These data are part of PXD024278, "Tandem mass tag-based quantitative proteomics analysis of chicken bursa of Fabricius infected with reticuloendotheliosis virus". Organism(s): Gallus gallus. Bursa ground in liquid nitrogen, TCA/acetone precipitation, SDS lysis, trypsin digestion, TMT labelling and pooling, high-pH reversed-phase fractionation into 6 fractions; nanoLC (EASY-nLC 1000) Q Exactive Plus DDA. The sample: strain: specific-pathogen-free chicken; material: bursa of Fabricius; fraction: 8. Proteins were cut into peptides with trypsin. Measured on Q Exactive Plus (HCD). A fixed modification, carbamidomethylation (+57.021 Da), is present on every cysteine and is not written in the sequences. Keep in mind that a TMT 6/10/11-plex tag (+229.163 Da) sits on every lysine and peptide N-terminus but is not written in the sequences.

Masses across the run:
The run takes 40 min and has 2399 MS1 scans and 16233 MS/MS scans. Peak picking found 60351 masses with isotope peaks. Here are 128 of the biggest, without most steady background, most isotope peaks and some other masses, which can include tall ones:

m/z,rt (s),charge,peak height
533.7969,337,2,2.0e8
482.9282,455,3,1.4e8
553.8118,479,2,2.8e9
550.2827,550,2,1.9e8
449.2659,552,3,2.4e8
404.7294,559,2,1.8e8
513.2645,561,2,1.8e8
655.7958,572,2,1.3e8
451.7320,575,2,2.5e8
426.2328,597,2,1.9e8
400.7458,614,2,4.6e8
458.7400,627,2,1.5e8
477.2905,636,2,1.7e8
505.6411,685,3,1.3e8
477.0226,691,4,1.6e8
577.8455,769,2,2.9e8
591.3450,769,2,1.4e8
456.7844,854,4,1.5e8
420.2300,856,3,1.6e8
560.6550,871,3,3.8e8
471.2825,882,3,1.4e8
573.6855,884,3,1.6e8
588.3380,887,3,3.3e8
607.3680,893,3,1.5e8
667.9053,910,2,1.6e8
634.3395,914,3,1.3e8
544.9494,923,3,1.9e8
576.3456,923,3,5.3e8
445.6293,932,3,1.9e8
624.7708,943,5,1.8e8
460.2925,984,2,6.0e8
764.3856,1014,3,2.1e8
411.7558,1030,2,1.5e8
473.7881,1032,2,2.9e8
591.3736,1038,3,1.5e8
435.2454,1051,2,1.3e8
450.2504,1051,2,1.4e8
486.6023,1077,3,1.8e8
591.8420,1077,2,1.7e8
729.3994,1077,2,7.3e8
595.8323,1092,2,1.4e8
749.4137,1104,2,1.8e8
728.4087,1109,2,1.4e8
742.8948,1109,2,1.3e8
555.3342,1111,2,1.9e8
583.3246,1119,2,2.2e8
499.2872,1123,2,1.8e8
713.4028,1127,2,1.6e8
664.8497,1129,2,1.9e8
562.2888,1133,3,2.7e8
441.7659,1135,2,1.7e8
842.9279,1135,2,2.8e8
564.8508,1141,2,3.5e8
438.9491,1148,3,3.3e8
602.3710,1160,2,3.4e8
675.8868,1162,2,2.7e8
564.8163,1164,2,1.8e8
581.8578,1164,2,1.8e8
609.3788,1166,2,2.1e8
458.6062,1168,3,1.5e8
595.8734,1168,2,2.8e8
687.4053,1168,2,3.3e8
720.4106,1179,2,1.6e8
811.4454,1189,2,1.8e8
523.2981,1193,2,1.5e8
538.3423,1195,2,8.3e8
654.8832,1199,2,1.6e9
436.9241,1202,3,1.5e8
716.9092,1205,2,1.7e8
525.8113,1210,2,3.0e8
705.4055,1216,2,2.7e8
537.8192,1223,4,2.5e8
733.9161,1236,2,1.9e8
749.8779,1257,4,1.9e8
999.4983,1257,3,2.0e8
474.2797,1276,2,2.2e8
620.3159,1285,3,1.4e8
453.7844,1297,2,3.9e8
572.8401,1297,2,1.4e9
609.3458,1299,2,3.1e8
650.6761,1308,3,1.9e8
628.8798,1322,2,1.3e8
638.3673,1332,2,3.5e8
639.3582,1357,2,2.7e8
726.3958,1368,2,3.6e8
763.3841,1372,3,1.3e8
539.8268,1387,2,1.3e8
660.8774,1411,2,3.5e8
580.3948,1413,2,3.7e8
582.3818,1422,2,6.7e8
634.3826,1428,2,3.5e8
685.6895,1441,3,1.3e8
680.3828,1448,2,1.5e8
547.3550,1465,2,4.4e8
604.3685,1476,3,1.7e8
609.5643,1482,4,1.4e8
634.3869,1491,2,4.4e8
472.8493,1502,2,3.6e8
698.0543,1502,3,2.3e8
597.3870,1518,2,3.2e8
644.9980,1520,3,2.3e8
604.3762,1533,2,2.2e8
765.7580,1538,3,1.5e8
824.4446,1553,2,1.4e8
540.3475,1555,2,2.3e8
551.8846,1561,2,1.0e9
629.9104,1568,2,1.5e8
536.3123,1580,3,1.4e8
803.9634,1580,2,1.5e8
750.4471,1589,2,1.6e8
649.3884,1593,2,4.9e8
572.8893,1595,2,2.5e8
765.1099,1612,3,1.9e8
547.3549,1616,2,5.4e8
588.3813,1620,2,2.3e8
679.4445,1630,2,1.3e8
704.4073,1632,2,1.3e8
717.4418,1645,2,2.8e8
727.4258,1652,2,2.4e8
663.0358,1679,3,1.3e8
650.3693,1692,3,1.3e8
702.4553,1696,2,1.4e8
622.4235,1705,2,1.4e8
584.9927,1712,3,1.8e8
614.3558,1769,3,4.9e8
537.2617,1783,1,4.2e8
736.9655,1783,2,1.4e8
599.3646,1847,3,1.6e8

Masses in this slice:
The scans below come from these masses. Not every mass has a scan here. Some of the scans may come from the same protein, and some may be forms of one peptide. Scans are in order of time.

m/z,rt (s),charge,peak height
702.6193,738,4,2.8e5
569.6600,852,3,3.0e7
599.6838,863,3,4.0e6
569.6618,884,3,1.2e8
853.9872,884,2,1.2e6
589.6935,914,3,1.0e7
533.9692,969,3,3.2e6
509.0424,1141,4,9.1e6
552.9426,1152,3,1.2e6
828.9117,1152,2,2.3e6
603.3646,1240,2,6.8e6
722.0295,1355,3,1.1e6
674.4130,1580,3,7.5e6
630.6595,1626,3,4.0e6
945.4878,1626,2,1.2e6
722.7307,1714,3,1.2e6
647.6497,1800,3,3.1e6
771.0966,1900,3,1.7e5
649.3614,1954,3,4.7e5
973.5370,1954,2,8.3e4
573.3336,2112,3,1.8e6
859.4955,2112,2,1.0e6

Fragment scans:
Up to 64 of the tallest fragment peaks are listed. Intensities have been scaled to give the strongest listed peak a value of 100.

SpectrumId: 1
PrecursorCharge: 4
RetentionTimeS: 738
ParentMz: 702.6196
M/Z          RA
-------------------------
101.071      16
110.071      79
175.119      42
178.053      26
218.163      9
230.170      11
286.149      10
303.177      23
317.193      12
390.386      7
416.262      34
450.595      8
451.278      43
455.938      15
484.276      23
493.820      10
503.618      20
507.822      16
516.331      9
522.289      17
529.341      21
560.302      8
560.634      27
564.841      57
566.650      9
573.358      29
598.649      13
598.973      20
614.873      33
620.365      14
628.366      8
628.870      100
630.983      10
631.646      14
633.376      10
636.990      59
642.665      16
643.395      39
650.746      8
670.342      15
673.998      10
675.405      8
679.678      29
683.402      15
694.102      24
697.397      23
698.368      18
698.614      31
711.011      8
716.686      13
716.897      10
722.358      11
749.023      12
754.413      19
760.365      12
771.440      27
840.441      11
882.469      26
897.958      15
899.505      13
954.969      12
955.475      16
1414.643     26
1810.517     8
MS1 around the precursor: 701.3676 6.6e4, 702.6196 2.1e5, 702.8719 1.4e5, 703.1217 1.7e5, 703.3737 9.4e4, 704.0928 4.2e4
Rank 1: AKNELNQHGGGDN[+0.9840]NQQNIIQR
Chance of being right: 75%
Other contenders: AKNELNQHGGGDNN[+0.9840]QQNIIQR [20%]
From: Polypeptide N-acetylgalactosaminyltransferase (GALNT7, A0A3Q2U9V6)
What each peak is (top candidate): 101.071 = Q immonium, 110.071 = H immonium, 175.119 = y1, 230.170 = intact tag, 286.149 = y2-NH3, 303.177 = y2, 416.262 = y3, 451.278 = b4^2, 484.276 = b9^3, 507.822 = b5^2, 522.289 = b11^3, 529.341 = y4, 560.634 = b12^3, 564.841 = b6^2, 598.973 = b13^3, 620.365 = b7-NH3^2, 628.870 = b7^2, 636.990 = b14^3, 643.395 = y5, 679.678 = b15^3, 697.397 = b8^2, 698.368 = precursor-NH3^4, 698.614 = precursor-NH3^4 13C, 716.897 = b9-H2O^2, 722.358 = b16^3, 754.413 = b10^2, 760.365 = b17^3, 771.440 = y6, 840.441 = b12^2, 882.469 = y7-NH3, 897.958 = b13^2, 899.505 = y7, 954.969 = b14^2, 955.475 = b14^2 13C, 1414.643 = y13

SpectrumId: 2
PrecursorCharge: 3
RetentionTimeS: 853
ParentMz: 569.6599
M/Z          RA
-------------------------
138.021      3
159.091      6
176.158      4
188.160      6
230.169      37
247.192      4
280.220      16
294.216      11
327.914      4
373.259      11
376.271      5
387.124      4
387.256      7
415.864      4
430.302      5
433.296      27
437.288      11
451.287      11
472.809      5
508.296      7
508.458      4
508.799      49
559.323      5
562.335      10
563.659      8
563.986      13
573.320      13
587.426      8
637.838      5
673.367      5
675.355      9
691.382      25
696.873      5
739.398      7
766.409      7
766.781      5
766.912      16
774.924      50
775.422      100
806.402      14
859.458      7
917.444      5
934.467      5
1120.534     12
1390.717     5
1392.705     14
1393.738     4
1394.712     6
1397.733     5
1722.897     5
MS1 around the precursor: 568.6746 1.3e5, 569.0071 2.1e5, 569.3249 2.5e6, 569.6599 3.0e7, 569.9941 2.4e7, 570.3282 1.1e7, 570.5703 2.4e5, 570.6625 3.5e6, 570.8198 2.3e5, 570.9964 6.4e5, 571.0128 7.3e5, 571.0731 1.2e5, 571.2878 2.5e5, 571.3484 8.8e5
Rank 1: KWQDEEGK
Chance of being right: 99%
From: Large ribosomal subunit protein uL3 (RCJMB04_14e22, Q5ZJZ2)
What each peak is: 159.091 = W immonium, 230.169 = intact tag, 294.216 = b1^2, 376.271 = y1, 387.256 = b2^2, 433.296 = y2, 451.287 = b3^2, 508.799 = b4^2, 562.335 = y3, 563.659 = precursor-H2O^3, 563.986 = precursor-NH3^3, 573.320 = b5^2, 587.426 = b1, 637.838 = b6^2, 673.367 = y4-H2O, 691.382 = y4, 806.402 = y5, 917.444 = y6-NH3, 934.467 = y6, 1120.534 = y7

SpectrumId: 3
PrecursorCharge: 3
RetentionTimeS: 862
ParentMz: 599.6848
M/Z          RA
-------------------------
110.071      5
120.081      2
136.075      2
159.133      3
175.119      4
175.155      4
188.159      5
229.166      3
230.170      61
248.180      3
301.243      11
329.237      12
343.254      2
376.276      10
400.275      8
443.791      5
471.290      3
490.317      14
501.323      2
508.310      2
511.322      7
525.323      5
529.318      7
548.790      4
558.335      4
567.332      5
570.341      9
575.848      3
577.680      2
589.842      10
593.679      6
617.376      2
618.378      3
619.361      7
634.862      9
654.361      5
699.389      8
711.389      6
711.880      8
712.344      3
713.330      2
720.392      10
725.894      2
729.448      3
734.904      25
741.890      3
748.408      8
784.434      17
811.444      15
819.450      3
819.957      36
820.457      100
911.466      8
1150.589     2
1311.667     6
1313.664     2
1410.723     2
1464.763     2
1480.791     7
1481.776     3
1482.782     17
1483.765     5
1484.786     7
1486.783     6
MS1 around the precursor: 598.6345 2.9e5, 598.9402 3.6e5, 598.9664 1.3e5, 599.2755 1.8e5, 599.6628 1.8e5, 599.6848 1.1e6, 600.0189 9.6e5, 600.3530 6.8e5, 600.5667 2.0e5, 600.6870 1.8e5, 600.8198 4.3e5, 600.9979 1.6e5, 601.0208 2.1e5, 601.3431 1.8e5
Rank 1: VAEKYEENK
Chance of being right: 99%
From: GEM interacting protein (GMIP, A0A3Q2U6L6)
What each peak is: 136.075 = Y immonium, 230.170 = intact tag, 301.243 = a1, 329.237 = b1, 376.276 = y1, 400.275 = b2, 443.791 = b4^2, 490.317 = y2, 501.323 = a3, 525.323 = b5^2, 529.318 = b3, 589.842 = b6^2, 593.679 = precursor-H2O^3, 619.361 = y3, 634.862 = y6^2, 654.361 = b7^2, 699.389 = y7^2, 711.389 = b8^2, 725.894 = y8-H2O^2, 734.904 = y8^2, 748.408 = y4, 911.466 = y5

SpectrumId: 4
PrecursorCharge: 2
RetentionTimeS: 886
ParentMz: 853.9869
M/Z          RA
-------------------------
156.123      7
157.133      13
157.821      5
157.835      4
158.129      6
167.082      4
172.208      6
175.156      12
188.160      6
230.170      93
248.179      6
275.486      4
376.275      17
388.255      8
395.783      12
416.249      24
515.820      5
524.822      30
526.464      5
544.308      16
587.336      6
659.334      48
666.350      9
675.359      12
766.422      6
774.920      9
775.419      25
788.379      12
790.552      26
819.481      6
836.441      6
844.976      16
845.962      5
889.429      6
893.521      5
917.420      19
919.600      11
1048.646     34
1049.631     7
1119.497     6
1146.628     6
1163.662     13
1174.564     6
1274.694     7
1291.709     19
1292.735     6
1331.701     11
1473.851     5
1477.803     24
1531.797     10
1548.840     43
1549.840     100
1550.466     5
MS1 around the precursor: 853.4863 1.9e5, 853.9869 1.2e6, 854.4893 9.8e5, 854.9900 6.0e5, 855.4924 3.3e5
Rank 1: WQDEEGKK
Chance of being right: 99%
From: Large ribosomal subunit protein uL3 (RCJMB04_14e22, Q5ZJZ2)
What each peak is: 230.170 = intact tag, 376.275 = y1, 388.255 = a1, 416.249 = b1, 515.820 = y5-H2O^2, 524.822 = y5^2, 544.308 = b2, 659.334 = b3, 666.350 = b7^2, 788.379 = b4, 790.552 = y3, 844.976 = precursor-H2O^2, 889.429 = a5, 917.420 = b5, 919.600 = y4, 1048.646 = y5, 1146.628 = y6-NH3, 1163.662 = y6, 1274.694 = y7-NH3, 1291.709 = y7, 1331.701 = b7

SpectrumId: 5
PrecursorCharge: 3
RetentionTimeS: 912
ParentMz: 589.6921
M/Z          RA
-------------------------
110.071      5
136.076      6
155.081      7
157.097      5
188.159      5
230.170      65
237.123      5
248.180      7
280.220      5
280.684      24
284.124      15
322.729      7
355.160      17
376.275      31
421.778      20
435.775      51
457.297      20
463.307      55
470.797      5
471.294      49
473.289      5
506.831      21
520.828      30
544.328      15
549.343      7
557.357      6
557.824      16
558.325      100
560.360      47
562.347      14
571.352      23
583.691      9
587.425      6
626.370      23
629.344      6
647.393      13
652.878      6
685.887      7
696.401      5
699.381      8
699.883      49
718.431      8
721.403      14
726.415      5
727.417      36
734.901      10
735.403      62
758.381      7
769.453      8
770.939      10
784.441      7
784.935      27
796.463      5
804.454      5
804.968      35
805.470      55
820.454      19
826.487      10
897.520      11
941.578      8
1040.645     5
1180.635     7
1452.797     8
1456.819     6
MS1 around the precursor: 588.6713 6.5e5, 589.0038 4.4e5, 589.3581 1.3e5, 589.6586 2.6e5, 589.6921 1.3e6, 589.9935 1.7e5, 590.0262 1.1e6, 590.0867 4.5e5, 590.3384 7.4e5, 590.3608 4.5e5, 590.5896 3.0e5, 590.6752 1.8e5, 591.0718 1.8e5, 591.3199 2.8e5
Rank 1: KGPEAVTYSK
Chance of being right: 99%
From: Delta(3,5)-Delta(2,4)-dienoyl-CoA isomerase, mitochondrial (ECH1, A0A8V0Y2T0)
What each peak is: 136.076 = Y immonium, 230.170 = intact tag, 284.124 = internal GPE, 322.729 = b2^2, 355.160 = internal GPEA, 376.275 = y1, 435.775 = b4^2, 463.307 = y2, 471.294 = b5^2, 520.828 = b6^2, 562.347 = b7-H2O^2, 571.352 = b7^2, 583.691 = precursor-H2O^3, 587.425 = b1, 626.370 = y3, 652.878 = b8^2, 696.401 = b9^2, 727.417 = y4, 826.487 = y5, 897.520 = y6, 941.578 = b5, 1040.645 = b6, 1180.635 = y9
Probable co-eluting peptide: GEAAAEKPGEAVAASPSK (4+), giving 560.360 = y3, 629.344 = b5, 647.393 = y4, 718.431 = y5, 758.381 = b6

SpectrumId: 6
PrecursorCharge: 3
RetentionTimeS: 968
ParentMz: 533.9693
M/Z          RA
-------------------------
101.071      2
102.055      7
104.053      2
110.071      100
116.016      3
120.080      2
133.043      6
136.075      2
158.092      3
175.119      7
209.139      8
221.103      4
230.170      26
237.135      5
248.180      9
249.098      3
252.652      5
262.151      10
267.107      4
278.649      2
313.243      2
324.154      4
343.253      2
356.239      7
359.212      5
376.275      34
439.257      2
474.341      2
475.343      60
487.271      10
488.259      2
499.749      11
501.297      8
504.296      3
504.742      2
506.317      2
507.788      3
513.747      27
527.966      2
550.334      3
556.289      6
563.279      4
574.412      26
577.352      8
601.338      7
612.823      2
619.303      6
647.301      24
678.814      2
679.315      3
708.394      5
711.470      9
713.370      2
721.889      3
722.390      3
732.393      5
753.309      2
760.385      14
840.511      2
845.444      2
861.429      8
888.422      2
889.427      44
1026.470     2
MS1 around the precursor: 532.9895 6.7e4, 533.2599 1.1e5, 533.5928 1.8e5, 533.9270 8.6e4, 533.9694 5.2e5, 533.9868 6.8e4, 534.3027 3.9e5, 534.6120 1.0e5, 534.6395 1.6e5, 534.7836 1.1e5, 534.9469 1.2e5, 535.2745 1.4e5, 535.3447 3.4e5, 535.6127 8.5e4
Rank 1: EQCLEHVVK
Chance of being right: 99%
From: Putative common cytokine receptor gamma chain b (Q8AV07)
What each peak is: 101.071 = Q immonium, 102.055 = E immonium, 110.071 = H immonium, 133.043 = C(cam) immonium, 209.139 = internal HV-CO, 230.170 = intact tag, 237.135 = internal HV, 249.098 = internal EH-H2O, 267.107 = internal EH, 356.239 = y4^2, 359.212 = b1, 376.275 = y1, 475.343 = y2, 487.271 = b2, 504.742 = b6-H2O^2, 513.747 = b6^2, 527.966 = precursor-H2O^3, 563.279 = b7^2, 574.412 = y3, 619.303 = a3, 647.301 = b3, 711.470 = y4, 732.393 = a4, 760.385 = b4, 840.511 = y5, 861.429 = a5, 889.427 = b5

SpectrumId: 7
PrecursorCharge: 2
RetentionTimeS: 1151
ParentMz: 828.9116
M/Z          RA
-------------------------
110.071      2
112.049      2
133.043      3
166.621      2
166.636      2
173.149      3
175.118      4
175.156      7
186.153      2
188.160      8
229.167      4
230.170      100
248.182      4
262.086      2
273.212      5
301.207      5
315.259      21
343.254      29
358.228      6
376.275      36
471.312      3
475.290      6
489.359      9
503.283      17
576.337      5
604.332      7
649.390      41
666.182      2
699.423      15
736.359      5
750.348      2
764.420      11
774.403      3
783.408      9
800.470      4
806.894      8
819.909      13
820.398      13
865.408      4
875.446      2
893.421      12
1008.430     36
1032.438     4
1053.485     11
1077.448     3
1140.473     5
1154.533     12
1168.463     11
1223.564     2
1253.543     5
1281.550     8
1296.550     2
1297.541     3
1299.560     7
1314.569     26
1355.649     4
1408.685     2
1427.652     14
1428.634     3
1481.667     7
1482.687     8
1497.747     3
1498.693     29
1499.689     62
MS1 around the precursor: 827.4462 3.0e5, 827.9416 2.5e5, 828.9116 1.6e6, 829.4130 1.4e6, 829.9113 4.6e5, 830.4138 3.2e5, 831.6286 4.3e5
Rank 1: LCTCEDCLK
Chance of being right: 99%
From: Putative E3 ubiquitin-protein ligase UBR7 (UBR7, Q5ZMN4)
What each peak is: 133.043 = C(cam) immonium, 230.170 = intact tag, 262.086 = internal CT, 315.259 = a1, 343.254 = b1, 376.275 = y1, 475.290 = a2, 489.359 = y2, 503.283 = b2, 576.337 = a3, 604.332 = b3, 649.390 = y3, 764.420 = y4, 819.909 = precursor-H2O^2, 820.398 = precursor-NH3^2, 875.446 = y5-H2O, 1008.430 = b6, 1053.485 = y6, 1140.473 = a7, 1154.533 = y7, 1168.463 = b7, 1253.543 = a8, 1281.550 = b8, 1296.550 = y8-H2O, 1297.541 = y8-NH3, 1314.569 = y8

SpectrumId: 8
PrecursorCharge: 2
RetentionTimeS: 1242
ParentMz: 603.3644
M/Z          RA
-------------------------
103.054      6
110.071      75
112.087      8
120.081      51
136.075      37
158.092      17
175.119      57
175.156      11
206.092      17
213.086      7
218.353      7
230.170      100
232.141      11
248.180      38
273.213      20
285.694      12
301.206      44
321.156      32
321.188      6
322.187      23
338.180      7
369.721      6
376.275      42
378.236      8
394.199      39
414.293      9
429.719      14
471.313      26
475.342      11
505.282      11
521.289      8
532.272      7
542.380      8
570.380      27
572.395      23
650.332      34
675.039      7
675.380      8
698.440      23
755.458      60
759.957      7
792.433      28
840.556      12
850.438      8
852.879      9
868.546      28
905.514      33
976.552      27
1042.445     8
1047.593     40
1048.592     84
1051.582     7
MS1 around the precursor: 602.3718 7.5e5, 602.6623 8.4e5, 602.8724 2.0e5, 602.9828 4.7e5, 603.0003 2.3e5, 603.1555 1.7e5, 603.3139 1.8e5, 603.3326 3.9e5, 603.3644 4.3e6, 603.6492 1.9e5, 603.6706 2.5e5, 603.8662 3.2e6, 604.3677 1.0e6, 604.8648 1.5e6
Rank 1: ALGVQGIYR
Chance of being right: 99%
From: GEM interacting protein (GMIP, A0A3Q2U6L6)
What each peak is: 112.087 = R-NH3 immonium, 136.075 = Y immonium, 158.092 = y1-NH3, 175.119 = y1, 230.170 = intact tag, 273.213 = a1, 301.206 = b1, 321.156 = y2-NH3, 338.180 = y2, 414.293 = b2, 471.313 = b3, 570.380 = b4, 698.440 = b5, 755.458 = b6, 792.433 = y7, 868.546 = b7, 905.514 = y8

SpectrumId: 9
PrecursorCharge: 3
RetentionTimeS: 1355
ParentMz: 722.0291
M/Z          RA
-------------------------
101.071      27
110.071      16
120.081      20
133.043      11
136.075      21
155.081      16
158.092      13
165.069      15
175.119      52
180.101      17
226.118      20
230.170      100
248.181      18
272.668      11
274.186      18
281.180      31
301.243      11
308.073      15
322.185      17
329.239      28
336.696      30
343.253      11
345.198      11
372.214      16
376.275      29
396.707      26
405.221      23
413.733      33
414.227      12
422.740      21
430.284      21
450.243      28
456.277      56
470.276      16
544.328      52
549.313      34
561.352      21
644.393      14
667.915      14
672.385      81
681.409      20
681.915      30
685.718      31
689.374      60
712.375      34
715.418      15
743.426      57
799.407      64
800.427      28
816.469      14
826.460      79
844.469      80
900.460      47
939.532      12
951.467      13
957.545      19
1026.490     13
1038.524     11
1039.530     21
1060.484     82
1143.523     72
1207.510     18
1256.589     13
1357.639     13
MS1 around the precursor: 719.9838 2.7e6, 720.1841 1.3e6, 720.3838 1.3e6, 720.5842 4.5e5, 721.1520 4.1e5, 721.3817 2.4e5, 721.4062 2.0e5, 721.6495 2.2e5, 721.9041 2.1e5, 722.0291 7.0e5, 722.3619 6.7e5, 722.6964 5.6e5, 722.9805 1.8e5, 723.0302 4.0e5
Rank 1: VTNQATIM[+15.9949]CTSYVQFR
Chance of being right: 99%
From: Replication protein A3 (RPA3, A0A8V0XI10)
What each peak is: 101.071 = Q immonium, 120.081 = F immonium, 133.043 = C(cam) immonium, 136.075 = Y immonium, 158.092 = y1-NH3, 175.119 = y1, 230.170 = intact tag, 301.243 = a1, 308.073 = internal M[+15.9949]C, 322.185 = y2, 329.239 = b1, 430.284 = b2, 450.243 = y3, 544.328 = b3, 549.313 = y4, 644.393 = a4, 672.385 = b4, 712.375 = y5, 743.426 = b5, 799.407 = y6, 816.469 = a6, 826.460 = b6-H2O, 844.469 = b6, 900.460 = y7, 939.532 = b7-H2O, 957.545 = b7, 1060.484 = y8, 1143.523 = y9-CH4SO, 1207.510 = y9

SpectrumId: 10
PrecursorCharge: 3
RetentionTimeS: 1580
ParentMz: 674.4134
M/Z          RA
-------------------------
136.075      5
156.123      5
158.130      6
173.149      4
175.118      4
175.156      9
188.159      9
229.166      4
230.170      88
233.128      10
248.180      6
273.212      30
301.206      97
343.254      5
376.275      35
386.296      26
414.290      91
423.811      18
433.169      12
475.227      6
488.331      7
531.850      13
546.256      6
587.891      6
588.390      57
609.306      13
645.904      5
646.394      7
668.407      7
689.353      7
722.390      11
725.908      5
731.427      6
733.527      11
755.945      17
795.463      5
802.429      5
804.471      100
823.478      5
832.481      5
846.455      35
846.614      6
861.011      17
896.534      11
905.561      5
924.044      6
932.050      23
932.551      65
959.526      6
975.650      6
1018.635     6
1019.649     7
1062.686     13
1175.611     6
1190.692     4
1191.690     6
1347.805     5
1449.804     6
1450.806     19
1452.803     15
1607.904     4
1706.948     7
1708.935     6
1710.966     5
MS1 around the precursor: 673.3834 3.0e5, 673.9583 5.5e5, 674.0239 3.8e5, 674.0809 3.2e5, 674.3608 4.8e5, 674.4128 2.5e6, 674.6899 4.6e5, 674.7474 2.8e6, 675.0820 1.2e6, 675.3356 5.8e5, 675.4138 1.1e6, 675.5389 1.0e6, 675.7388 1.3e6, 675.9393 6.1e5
Rank 1: ALPYGDISELKK
Chance of being right: 99%
From: Polypeptide N-acetylgalactosaminyltransferase (GALNT7, A0A3Q2U9V6)
What each peak is: 136.075 = Y immonium, 230.170 = intact tag, 273.212 = a1, 301.206 = b1, 376.275 = y1, 386.296 = a2, 414.290 = b2, 423.811 = y3^2, 433.169 = internal PYGD, 488.331 = y4^2, 531.850 = y5^2, 546.256 = internal PYGDI, 588.390 = y6^2, 645.904 = y7^2, 668.407 = precursor-H2O^3, 731.427 = b5, 733.527 = y2, 755.945 = y9^2, 795.463 = y10-H2O^2, 804.471 = y10^2, 823.478 = b11^2, 846.455 = b6, 846.614 = y3, 861.011 = y11^2, 959.526 = b7, 975.650 = y4, 1062.686 = y5, 1175.611 = b9

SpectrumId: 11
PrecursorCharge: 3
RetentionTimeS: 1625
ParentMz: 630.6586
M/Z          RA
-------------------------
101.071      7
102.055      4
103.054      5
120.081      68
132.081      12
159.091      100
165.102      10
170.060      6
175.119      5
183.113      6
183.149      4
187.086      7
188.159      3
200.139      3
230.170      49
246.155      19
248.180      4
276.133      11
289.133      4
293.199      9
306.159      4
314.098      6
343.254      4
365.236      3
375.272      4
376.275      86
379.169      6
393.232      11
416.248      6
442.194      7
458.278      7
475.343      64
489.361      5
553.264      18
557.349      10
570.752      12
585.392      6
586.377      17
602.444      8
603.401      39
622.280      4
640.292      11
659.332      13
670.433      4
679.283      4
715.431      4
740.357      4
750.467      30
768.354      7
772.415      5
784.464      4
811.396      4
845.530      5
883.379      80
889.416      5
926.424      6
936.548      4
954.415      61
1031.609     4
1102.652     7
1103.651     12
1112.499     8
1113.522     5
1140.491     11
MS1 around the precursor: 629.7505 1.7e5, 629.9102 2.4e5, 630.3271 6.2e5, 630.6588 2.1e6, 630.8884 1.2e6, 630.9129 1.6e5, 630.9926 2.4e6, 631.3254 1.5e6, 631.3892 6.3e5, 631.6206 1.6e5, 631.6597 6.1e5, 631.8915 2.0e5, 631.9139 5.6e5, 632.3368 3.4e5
Rank 1: YCSQDAWFQVK
Chance of being right: 99%
From: Delta(3,5)-Delta(2,4)-dienoyl-CoA isomerase, mitochondrial (ECH1, A0A8V0Y2T0)
What each peak is: 101.071 = Q immonium, 120.081 = F immonium, 159.091 = W immonium, 230.170 = intact tag, 276.133 = internal FQ, 365.236 = a1, 376.275 = y1, 393.232 = b1, 475.343 = y2, 553.264 = b2, 585.392 = y3-H2O, 586.377 = y3-NH3, 603.401 = y3, 622.280 = b3-H2O, 640.292 = b3, 740.357 = y10-H2O^2, 750.467 = y4, 768.354 = b4, 883.379 = b5, 926.424 = a6, 936.548 = y5, 954.415 = b6, 1112.499 = a7, 1140.491 = b7

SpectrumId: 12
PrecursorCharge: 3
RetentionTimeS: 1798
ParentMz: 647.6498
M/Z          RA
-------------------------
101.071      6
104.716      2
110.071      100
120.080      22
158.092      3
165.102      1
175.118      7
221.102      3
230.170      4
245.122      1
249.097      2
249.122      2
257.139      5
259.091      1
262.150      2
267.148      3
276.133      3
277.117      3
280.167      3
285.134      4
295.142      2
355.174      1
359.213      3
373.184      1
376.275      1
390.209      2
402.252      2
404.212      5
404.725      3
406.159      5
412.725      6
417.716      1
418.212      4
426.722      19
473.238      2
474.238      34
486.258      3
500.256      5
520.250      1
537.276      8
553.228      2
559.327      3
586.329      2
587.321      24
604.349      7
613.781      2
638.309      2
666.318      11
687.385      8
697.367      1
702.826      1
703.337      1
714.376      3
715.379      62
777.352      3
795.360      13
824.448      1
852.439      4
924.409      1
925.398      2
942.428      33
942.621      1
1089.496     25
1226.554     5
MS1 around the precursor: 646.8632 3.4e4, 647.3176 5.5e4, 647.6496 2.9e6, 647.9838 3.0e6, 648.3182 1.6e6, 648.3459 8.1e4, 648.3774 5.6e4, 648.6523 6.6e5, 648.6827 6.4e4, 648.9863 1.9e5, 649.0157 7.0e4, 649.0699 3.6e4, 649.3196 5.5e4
Rank 1: EDIQHFFEEFQSR
Chance of being right: 99%
From: Putative E3 ubiquitin-protein ligase UBR7 (UBR7, Q5ZMN4)
What each peak is: 101.071 = Q immonium, 110.071 = H immonium, 120.080 = F immonium, 158.092 = y1-NH3, 175.118 = y1, 230.170 = intact tag, 245.122 = y2-NH3, 249.122 = internal FE-CO, 257.139 = internal HF-CO, 259.091 = internal EE, 262.150 = y2, 267.148 = internal FF-CO, 276.133 = internal FQ, 277.117 = internal FE, 285.134 = internal HF, 295.142 = internal FF, 359.213 = b1, 373.184 = y3-NH3, 390.209 = y3, 406.159 = internal FEE, 417.716 = b5-H2O^2, 418.212 = b5-NH3^2, 426.722 = b5^2, 474.238 = b2, 500.256 = b6^2, 520.250 = y4-NH3, 537.276 = y4, 553.228 = internal FFEE, 559.327 = a3, 587.321 = b3, 613.781 = y9^2, 638.309 = b8^2, 666.318 = y5, 687.385 = a4, 697.367 = b4-H2O, 702.826 = b9^2, 715.379 = b4, 777.352 = y6-H2O, 795.360 = y6, 824.448 = a5, 852.439 = b5, 924.409 = y7-H2O, 925.398 = y7-NH3, 942.428 = y7, 1089.496 = y8, 1226.554 = y9

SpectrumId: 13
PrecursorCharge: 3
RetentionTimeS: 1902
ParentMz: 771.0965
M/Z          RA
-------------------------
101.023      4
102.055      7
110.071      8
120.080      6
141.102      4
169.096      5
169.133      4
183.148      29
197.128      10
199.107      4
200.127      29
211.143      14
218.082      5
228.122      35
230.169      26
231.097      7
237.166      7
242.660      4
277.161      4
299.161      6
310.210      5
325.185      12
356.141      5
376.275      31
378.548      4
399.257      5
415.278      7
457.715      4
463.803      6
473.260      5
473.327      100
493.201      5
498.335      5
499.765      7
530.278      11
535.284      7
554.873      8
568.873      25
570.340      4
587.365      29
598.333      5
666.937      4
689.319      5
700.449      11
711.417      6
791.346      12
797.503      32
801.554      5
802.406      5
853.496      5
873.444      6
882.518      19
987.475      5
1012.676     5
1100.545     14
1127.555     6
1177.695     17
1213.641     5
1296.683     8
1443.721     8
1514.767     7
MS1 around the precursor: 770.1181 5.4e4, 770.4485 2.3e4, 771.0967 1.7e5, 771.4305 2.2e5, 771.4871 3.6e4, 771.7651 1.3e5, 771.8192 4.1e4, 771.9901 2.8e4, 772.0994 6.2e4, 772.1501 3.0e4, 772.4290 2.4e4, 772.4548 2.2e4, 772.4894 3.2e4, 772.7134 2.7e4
Rank 1: not identified

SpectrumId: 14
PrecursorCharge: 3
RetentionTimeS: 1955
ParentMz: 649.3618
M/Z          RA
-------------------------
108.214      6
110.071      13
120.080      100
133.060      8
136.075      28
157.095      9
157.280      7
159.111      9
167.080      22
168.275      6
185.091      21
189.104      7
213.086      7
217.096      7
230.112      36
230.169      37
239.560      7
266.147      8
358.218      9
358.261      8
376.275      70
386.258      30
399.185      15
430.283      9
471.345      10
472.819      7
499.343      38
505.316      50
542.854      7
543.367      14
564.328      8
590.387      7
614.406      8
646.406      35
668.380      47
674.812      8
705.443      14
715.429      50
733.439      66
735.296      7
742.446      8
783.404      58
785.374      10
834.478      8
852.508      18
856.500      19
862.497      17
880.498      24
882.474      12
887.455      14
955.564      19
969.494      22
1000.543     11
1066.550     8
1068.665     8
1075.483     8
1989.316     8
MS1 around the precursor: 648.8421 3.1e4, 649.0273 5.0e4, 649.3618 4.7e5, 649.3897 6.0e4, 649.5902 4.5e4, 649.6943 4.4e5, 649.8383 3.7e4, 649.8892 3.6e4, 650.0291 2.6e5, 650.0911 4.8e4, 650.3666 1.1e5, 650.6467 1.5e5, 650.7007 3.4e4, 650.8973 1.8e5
Rank 1: GVIFSFPSVDYEK
Chance of being right: 99%
From: Putative common cytokine receptor gamma chain b (Q8AV07)
What each peak is: 120.080 = F immonium, 136.075 = Y immonium, 157.095 = internal PS-CO, 167.080 = internal PS-H2O, 185.091 = internal PS, 230.169 = intact tag, 358.261 = a2, 376.275 = y1, 386.258 = b2, 399.185 = internal PSVD, 471.345 = a3, 499.343 = b3, 505.316 = y2, 646.406 = b4, 668.380 = y3, 705.443 = a5, 715.429 = b5-H2O, 733.439 = b5, 783.404 = y4, 852.508 = a6, 862.497 = b6-H2O, 880.498 = b6, 882.474 = y5, 969.494 = y6, 1066.550 = y7

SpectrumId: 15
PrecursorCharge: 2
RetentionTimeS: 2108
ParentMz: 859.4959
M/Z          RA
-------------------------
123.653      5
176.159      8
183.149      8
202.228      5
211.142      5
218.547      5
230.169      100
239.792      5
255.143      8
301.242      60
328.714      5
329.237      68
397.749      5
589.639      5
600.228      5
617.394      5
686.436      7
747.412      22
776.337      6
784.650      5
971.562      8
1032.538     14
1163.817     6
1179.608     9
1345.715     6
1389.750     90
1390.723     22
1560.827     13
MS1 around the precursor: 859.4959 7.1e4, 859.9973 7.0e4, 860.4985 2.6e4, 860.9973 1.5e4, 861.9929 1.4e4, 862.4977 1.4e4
Rank 1: VPLFGIDFTQVPR
Chance of being right: 90%
From: GEM interacting protein (GMIP, A0A3Q2U6L6)
What each peak is: 183.149 = internal PL-CO, 211.142 = internal PL, 230.169 = intact tag, 255.143 = y2-NH3, 301.242 = a1, 329.237 = b1, 686.436 = b4, 747.412 = y6, 971.562 = b7, 1032.538 = y9, 1179.608 = y10, 1389.750 = y12

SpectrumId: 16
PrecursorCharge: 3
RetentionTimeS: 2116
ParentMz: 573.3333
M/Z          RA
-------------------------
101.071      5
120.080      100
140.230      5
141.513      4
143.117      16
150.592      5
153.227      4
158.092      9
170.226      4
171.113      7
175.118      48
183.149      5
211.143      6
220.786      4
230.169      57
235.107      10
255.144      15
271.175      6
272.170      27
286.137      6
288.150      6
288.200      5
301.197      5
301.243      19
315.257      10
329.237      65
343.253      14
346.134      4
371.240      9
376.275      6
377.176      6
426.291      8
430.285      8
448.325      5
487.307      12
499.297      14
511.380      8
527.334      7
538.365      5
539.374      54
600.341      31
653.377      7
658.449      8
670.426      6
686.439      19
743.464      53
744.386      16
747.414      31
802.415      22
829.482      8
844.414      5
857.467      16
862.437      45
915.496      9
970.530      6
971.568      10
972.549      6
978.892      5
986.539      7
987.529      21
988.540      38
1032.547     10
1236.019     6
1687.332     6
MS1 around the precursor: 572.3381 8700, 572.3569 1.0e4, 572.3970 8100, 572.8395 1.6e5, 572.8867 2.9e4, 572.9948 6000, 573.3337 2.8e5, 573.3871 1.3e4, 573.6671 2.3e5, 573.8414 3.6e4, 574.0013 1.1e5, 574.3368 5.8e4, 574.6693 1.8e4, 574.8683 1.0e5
The same neutral mass as scan 15, in a different charge state and at about the same time. The peaks in common include scan 15's b1, b4, b7, y6 and y9.
Rank 1: VPLFGIDFTQVPR
Chance of being right: 99%
From: GEM interacting protein (GMIP, A0A3Q2U6L6)
What each peak is: 101.071 = Q immonium, 120.080 = F immonium, 143.117 = internal GI-CO, 158.092 = y1-NH3, 171.113 = internal GI, 175.118 = y1, 183.149 = internal PL-CO, 211.143 = internal PL, 230.169 = intact tag, 255.144 = y2-NH3, 272.170 = y2, 286.137 = internal GID, 301.243 = a1, 329.237 = b1, 371.240 = y3, 426.291 = b2, 499.297 = y4, 511.380 = a3, 539.374 = b3, 600.341 = y5, 658.449 = a4, 686.439 = b4, 743.464 = b5, 747.414 = y6, 862.437 = y7, 971.568 = b7, 1032.547 = y9

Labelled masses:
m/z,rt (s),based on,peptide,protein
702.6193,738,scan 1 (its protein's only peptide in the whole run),AKNELNQHGGGDN[+0.9840]NQQNIIQR (site uncertain),GALNT7 (rests on one peptide)
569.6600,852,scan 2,KWQDEEGK,Large ribosomal subunit protein uL3 (Q5ZJZ2)
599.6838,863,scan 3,VAEKYEENK,GMIP
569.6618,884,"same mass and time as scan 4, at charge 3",WQDEEGKK,Large ribosomal subunit protein uL3 (Q5ZJZ2)
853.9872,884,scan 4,WQDEEGKK,Large ribosomal subunit protein uL3 (Q5ZJZ2)
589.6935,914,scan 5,KGPEAVTYSK,ECH1
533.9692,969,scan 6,EQCLEHVVK,Putative common cytokine receptor gamma chain b (Q8AV07)
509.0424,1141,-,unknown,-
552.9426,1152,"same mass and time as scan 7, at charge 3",LCTCEDCLK,UBR7
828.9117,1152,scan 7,LCTCEDCLK,UBR7
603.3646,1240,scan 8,ALGVQGIYR,GMIP
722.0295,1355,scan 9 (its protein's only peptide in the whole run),VTNQATIM[+15.9949]CTSYVQFR,RPA3 (rests on one peptide)
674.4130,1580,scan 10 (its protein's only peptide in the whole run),ALPYGDISELKK,GALNT7 (rests on one peptide)
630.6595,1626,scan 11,YCSQDAWFQVK,ECH1
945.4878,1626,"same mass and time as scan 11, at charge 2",YCSQDAWFQVK,ECH1
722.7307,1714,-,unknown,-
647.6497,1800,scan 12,EDIQHFFEEFQSR,UBR7
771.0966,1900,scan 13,unknown,-
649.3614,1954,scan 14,GVIFSFPSVDYEK,Putative common cytokine receptor gamma chain b (Q8AV07)
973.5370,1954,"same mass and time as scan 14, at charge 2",GVIFSFPSVDYEK,Putative common cytokine receptor gamma chain b (Q8AV07)
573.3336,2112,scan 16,VPLFGIDFTQVPR,GMIP
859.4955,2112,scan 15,VPLFGIDFTQVPR,GMIP

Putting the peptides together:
- Scans 1 and 10: 2 peptides of Polypeptide N-acetylgalactosaminyltransferase (GALNT7, A0A3Q2U9V6). These scans cover residues 87-107 and 486-497 of its 654 residues.
- Scans 2 and 4: 2 peptides of Large ribosomal subunit protein uL3 (RCJMB04_14e22, Q5ZJZ2). These scans cover residues 136-144 of its 403 residues.
- Scans 3, 8, 15 and 16: 3 peptides of GEM interacting protein (GMIP, A0A3Q2U6L6). These scans cover residues 671-683, 704-712 and 821-829 of its 1112 residues.
- Scans 5 and 11: 2 peptides of Delta(3,5)-Delta(2,4)-dienoyl-CoA isomerase, mitochondrial (ECH1, A0A8V0Y2T0). These scans cover residues 315-325 and 447-456 of its 457 residues.
- Scans 6 and 14: 2 peptides of Putative common cytokine receptor gamma chain b (Q8AV07). These scans cover residues 149-157 and 173-185 of its 374 residues.
- Scans 7 and 12: 2 peptides of Putative E3 ubiquitin-protein ligase UBR7 (UBR7, Q5ZMN4). These scans cover residues 306-314 and 393-405 of its 418 residues.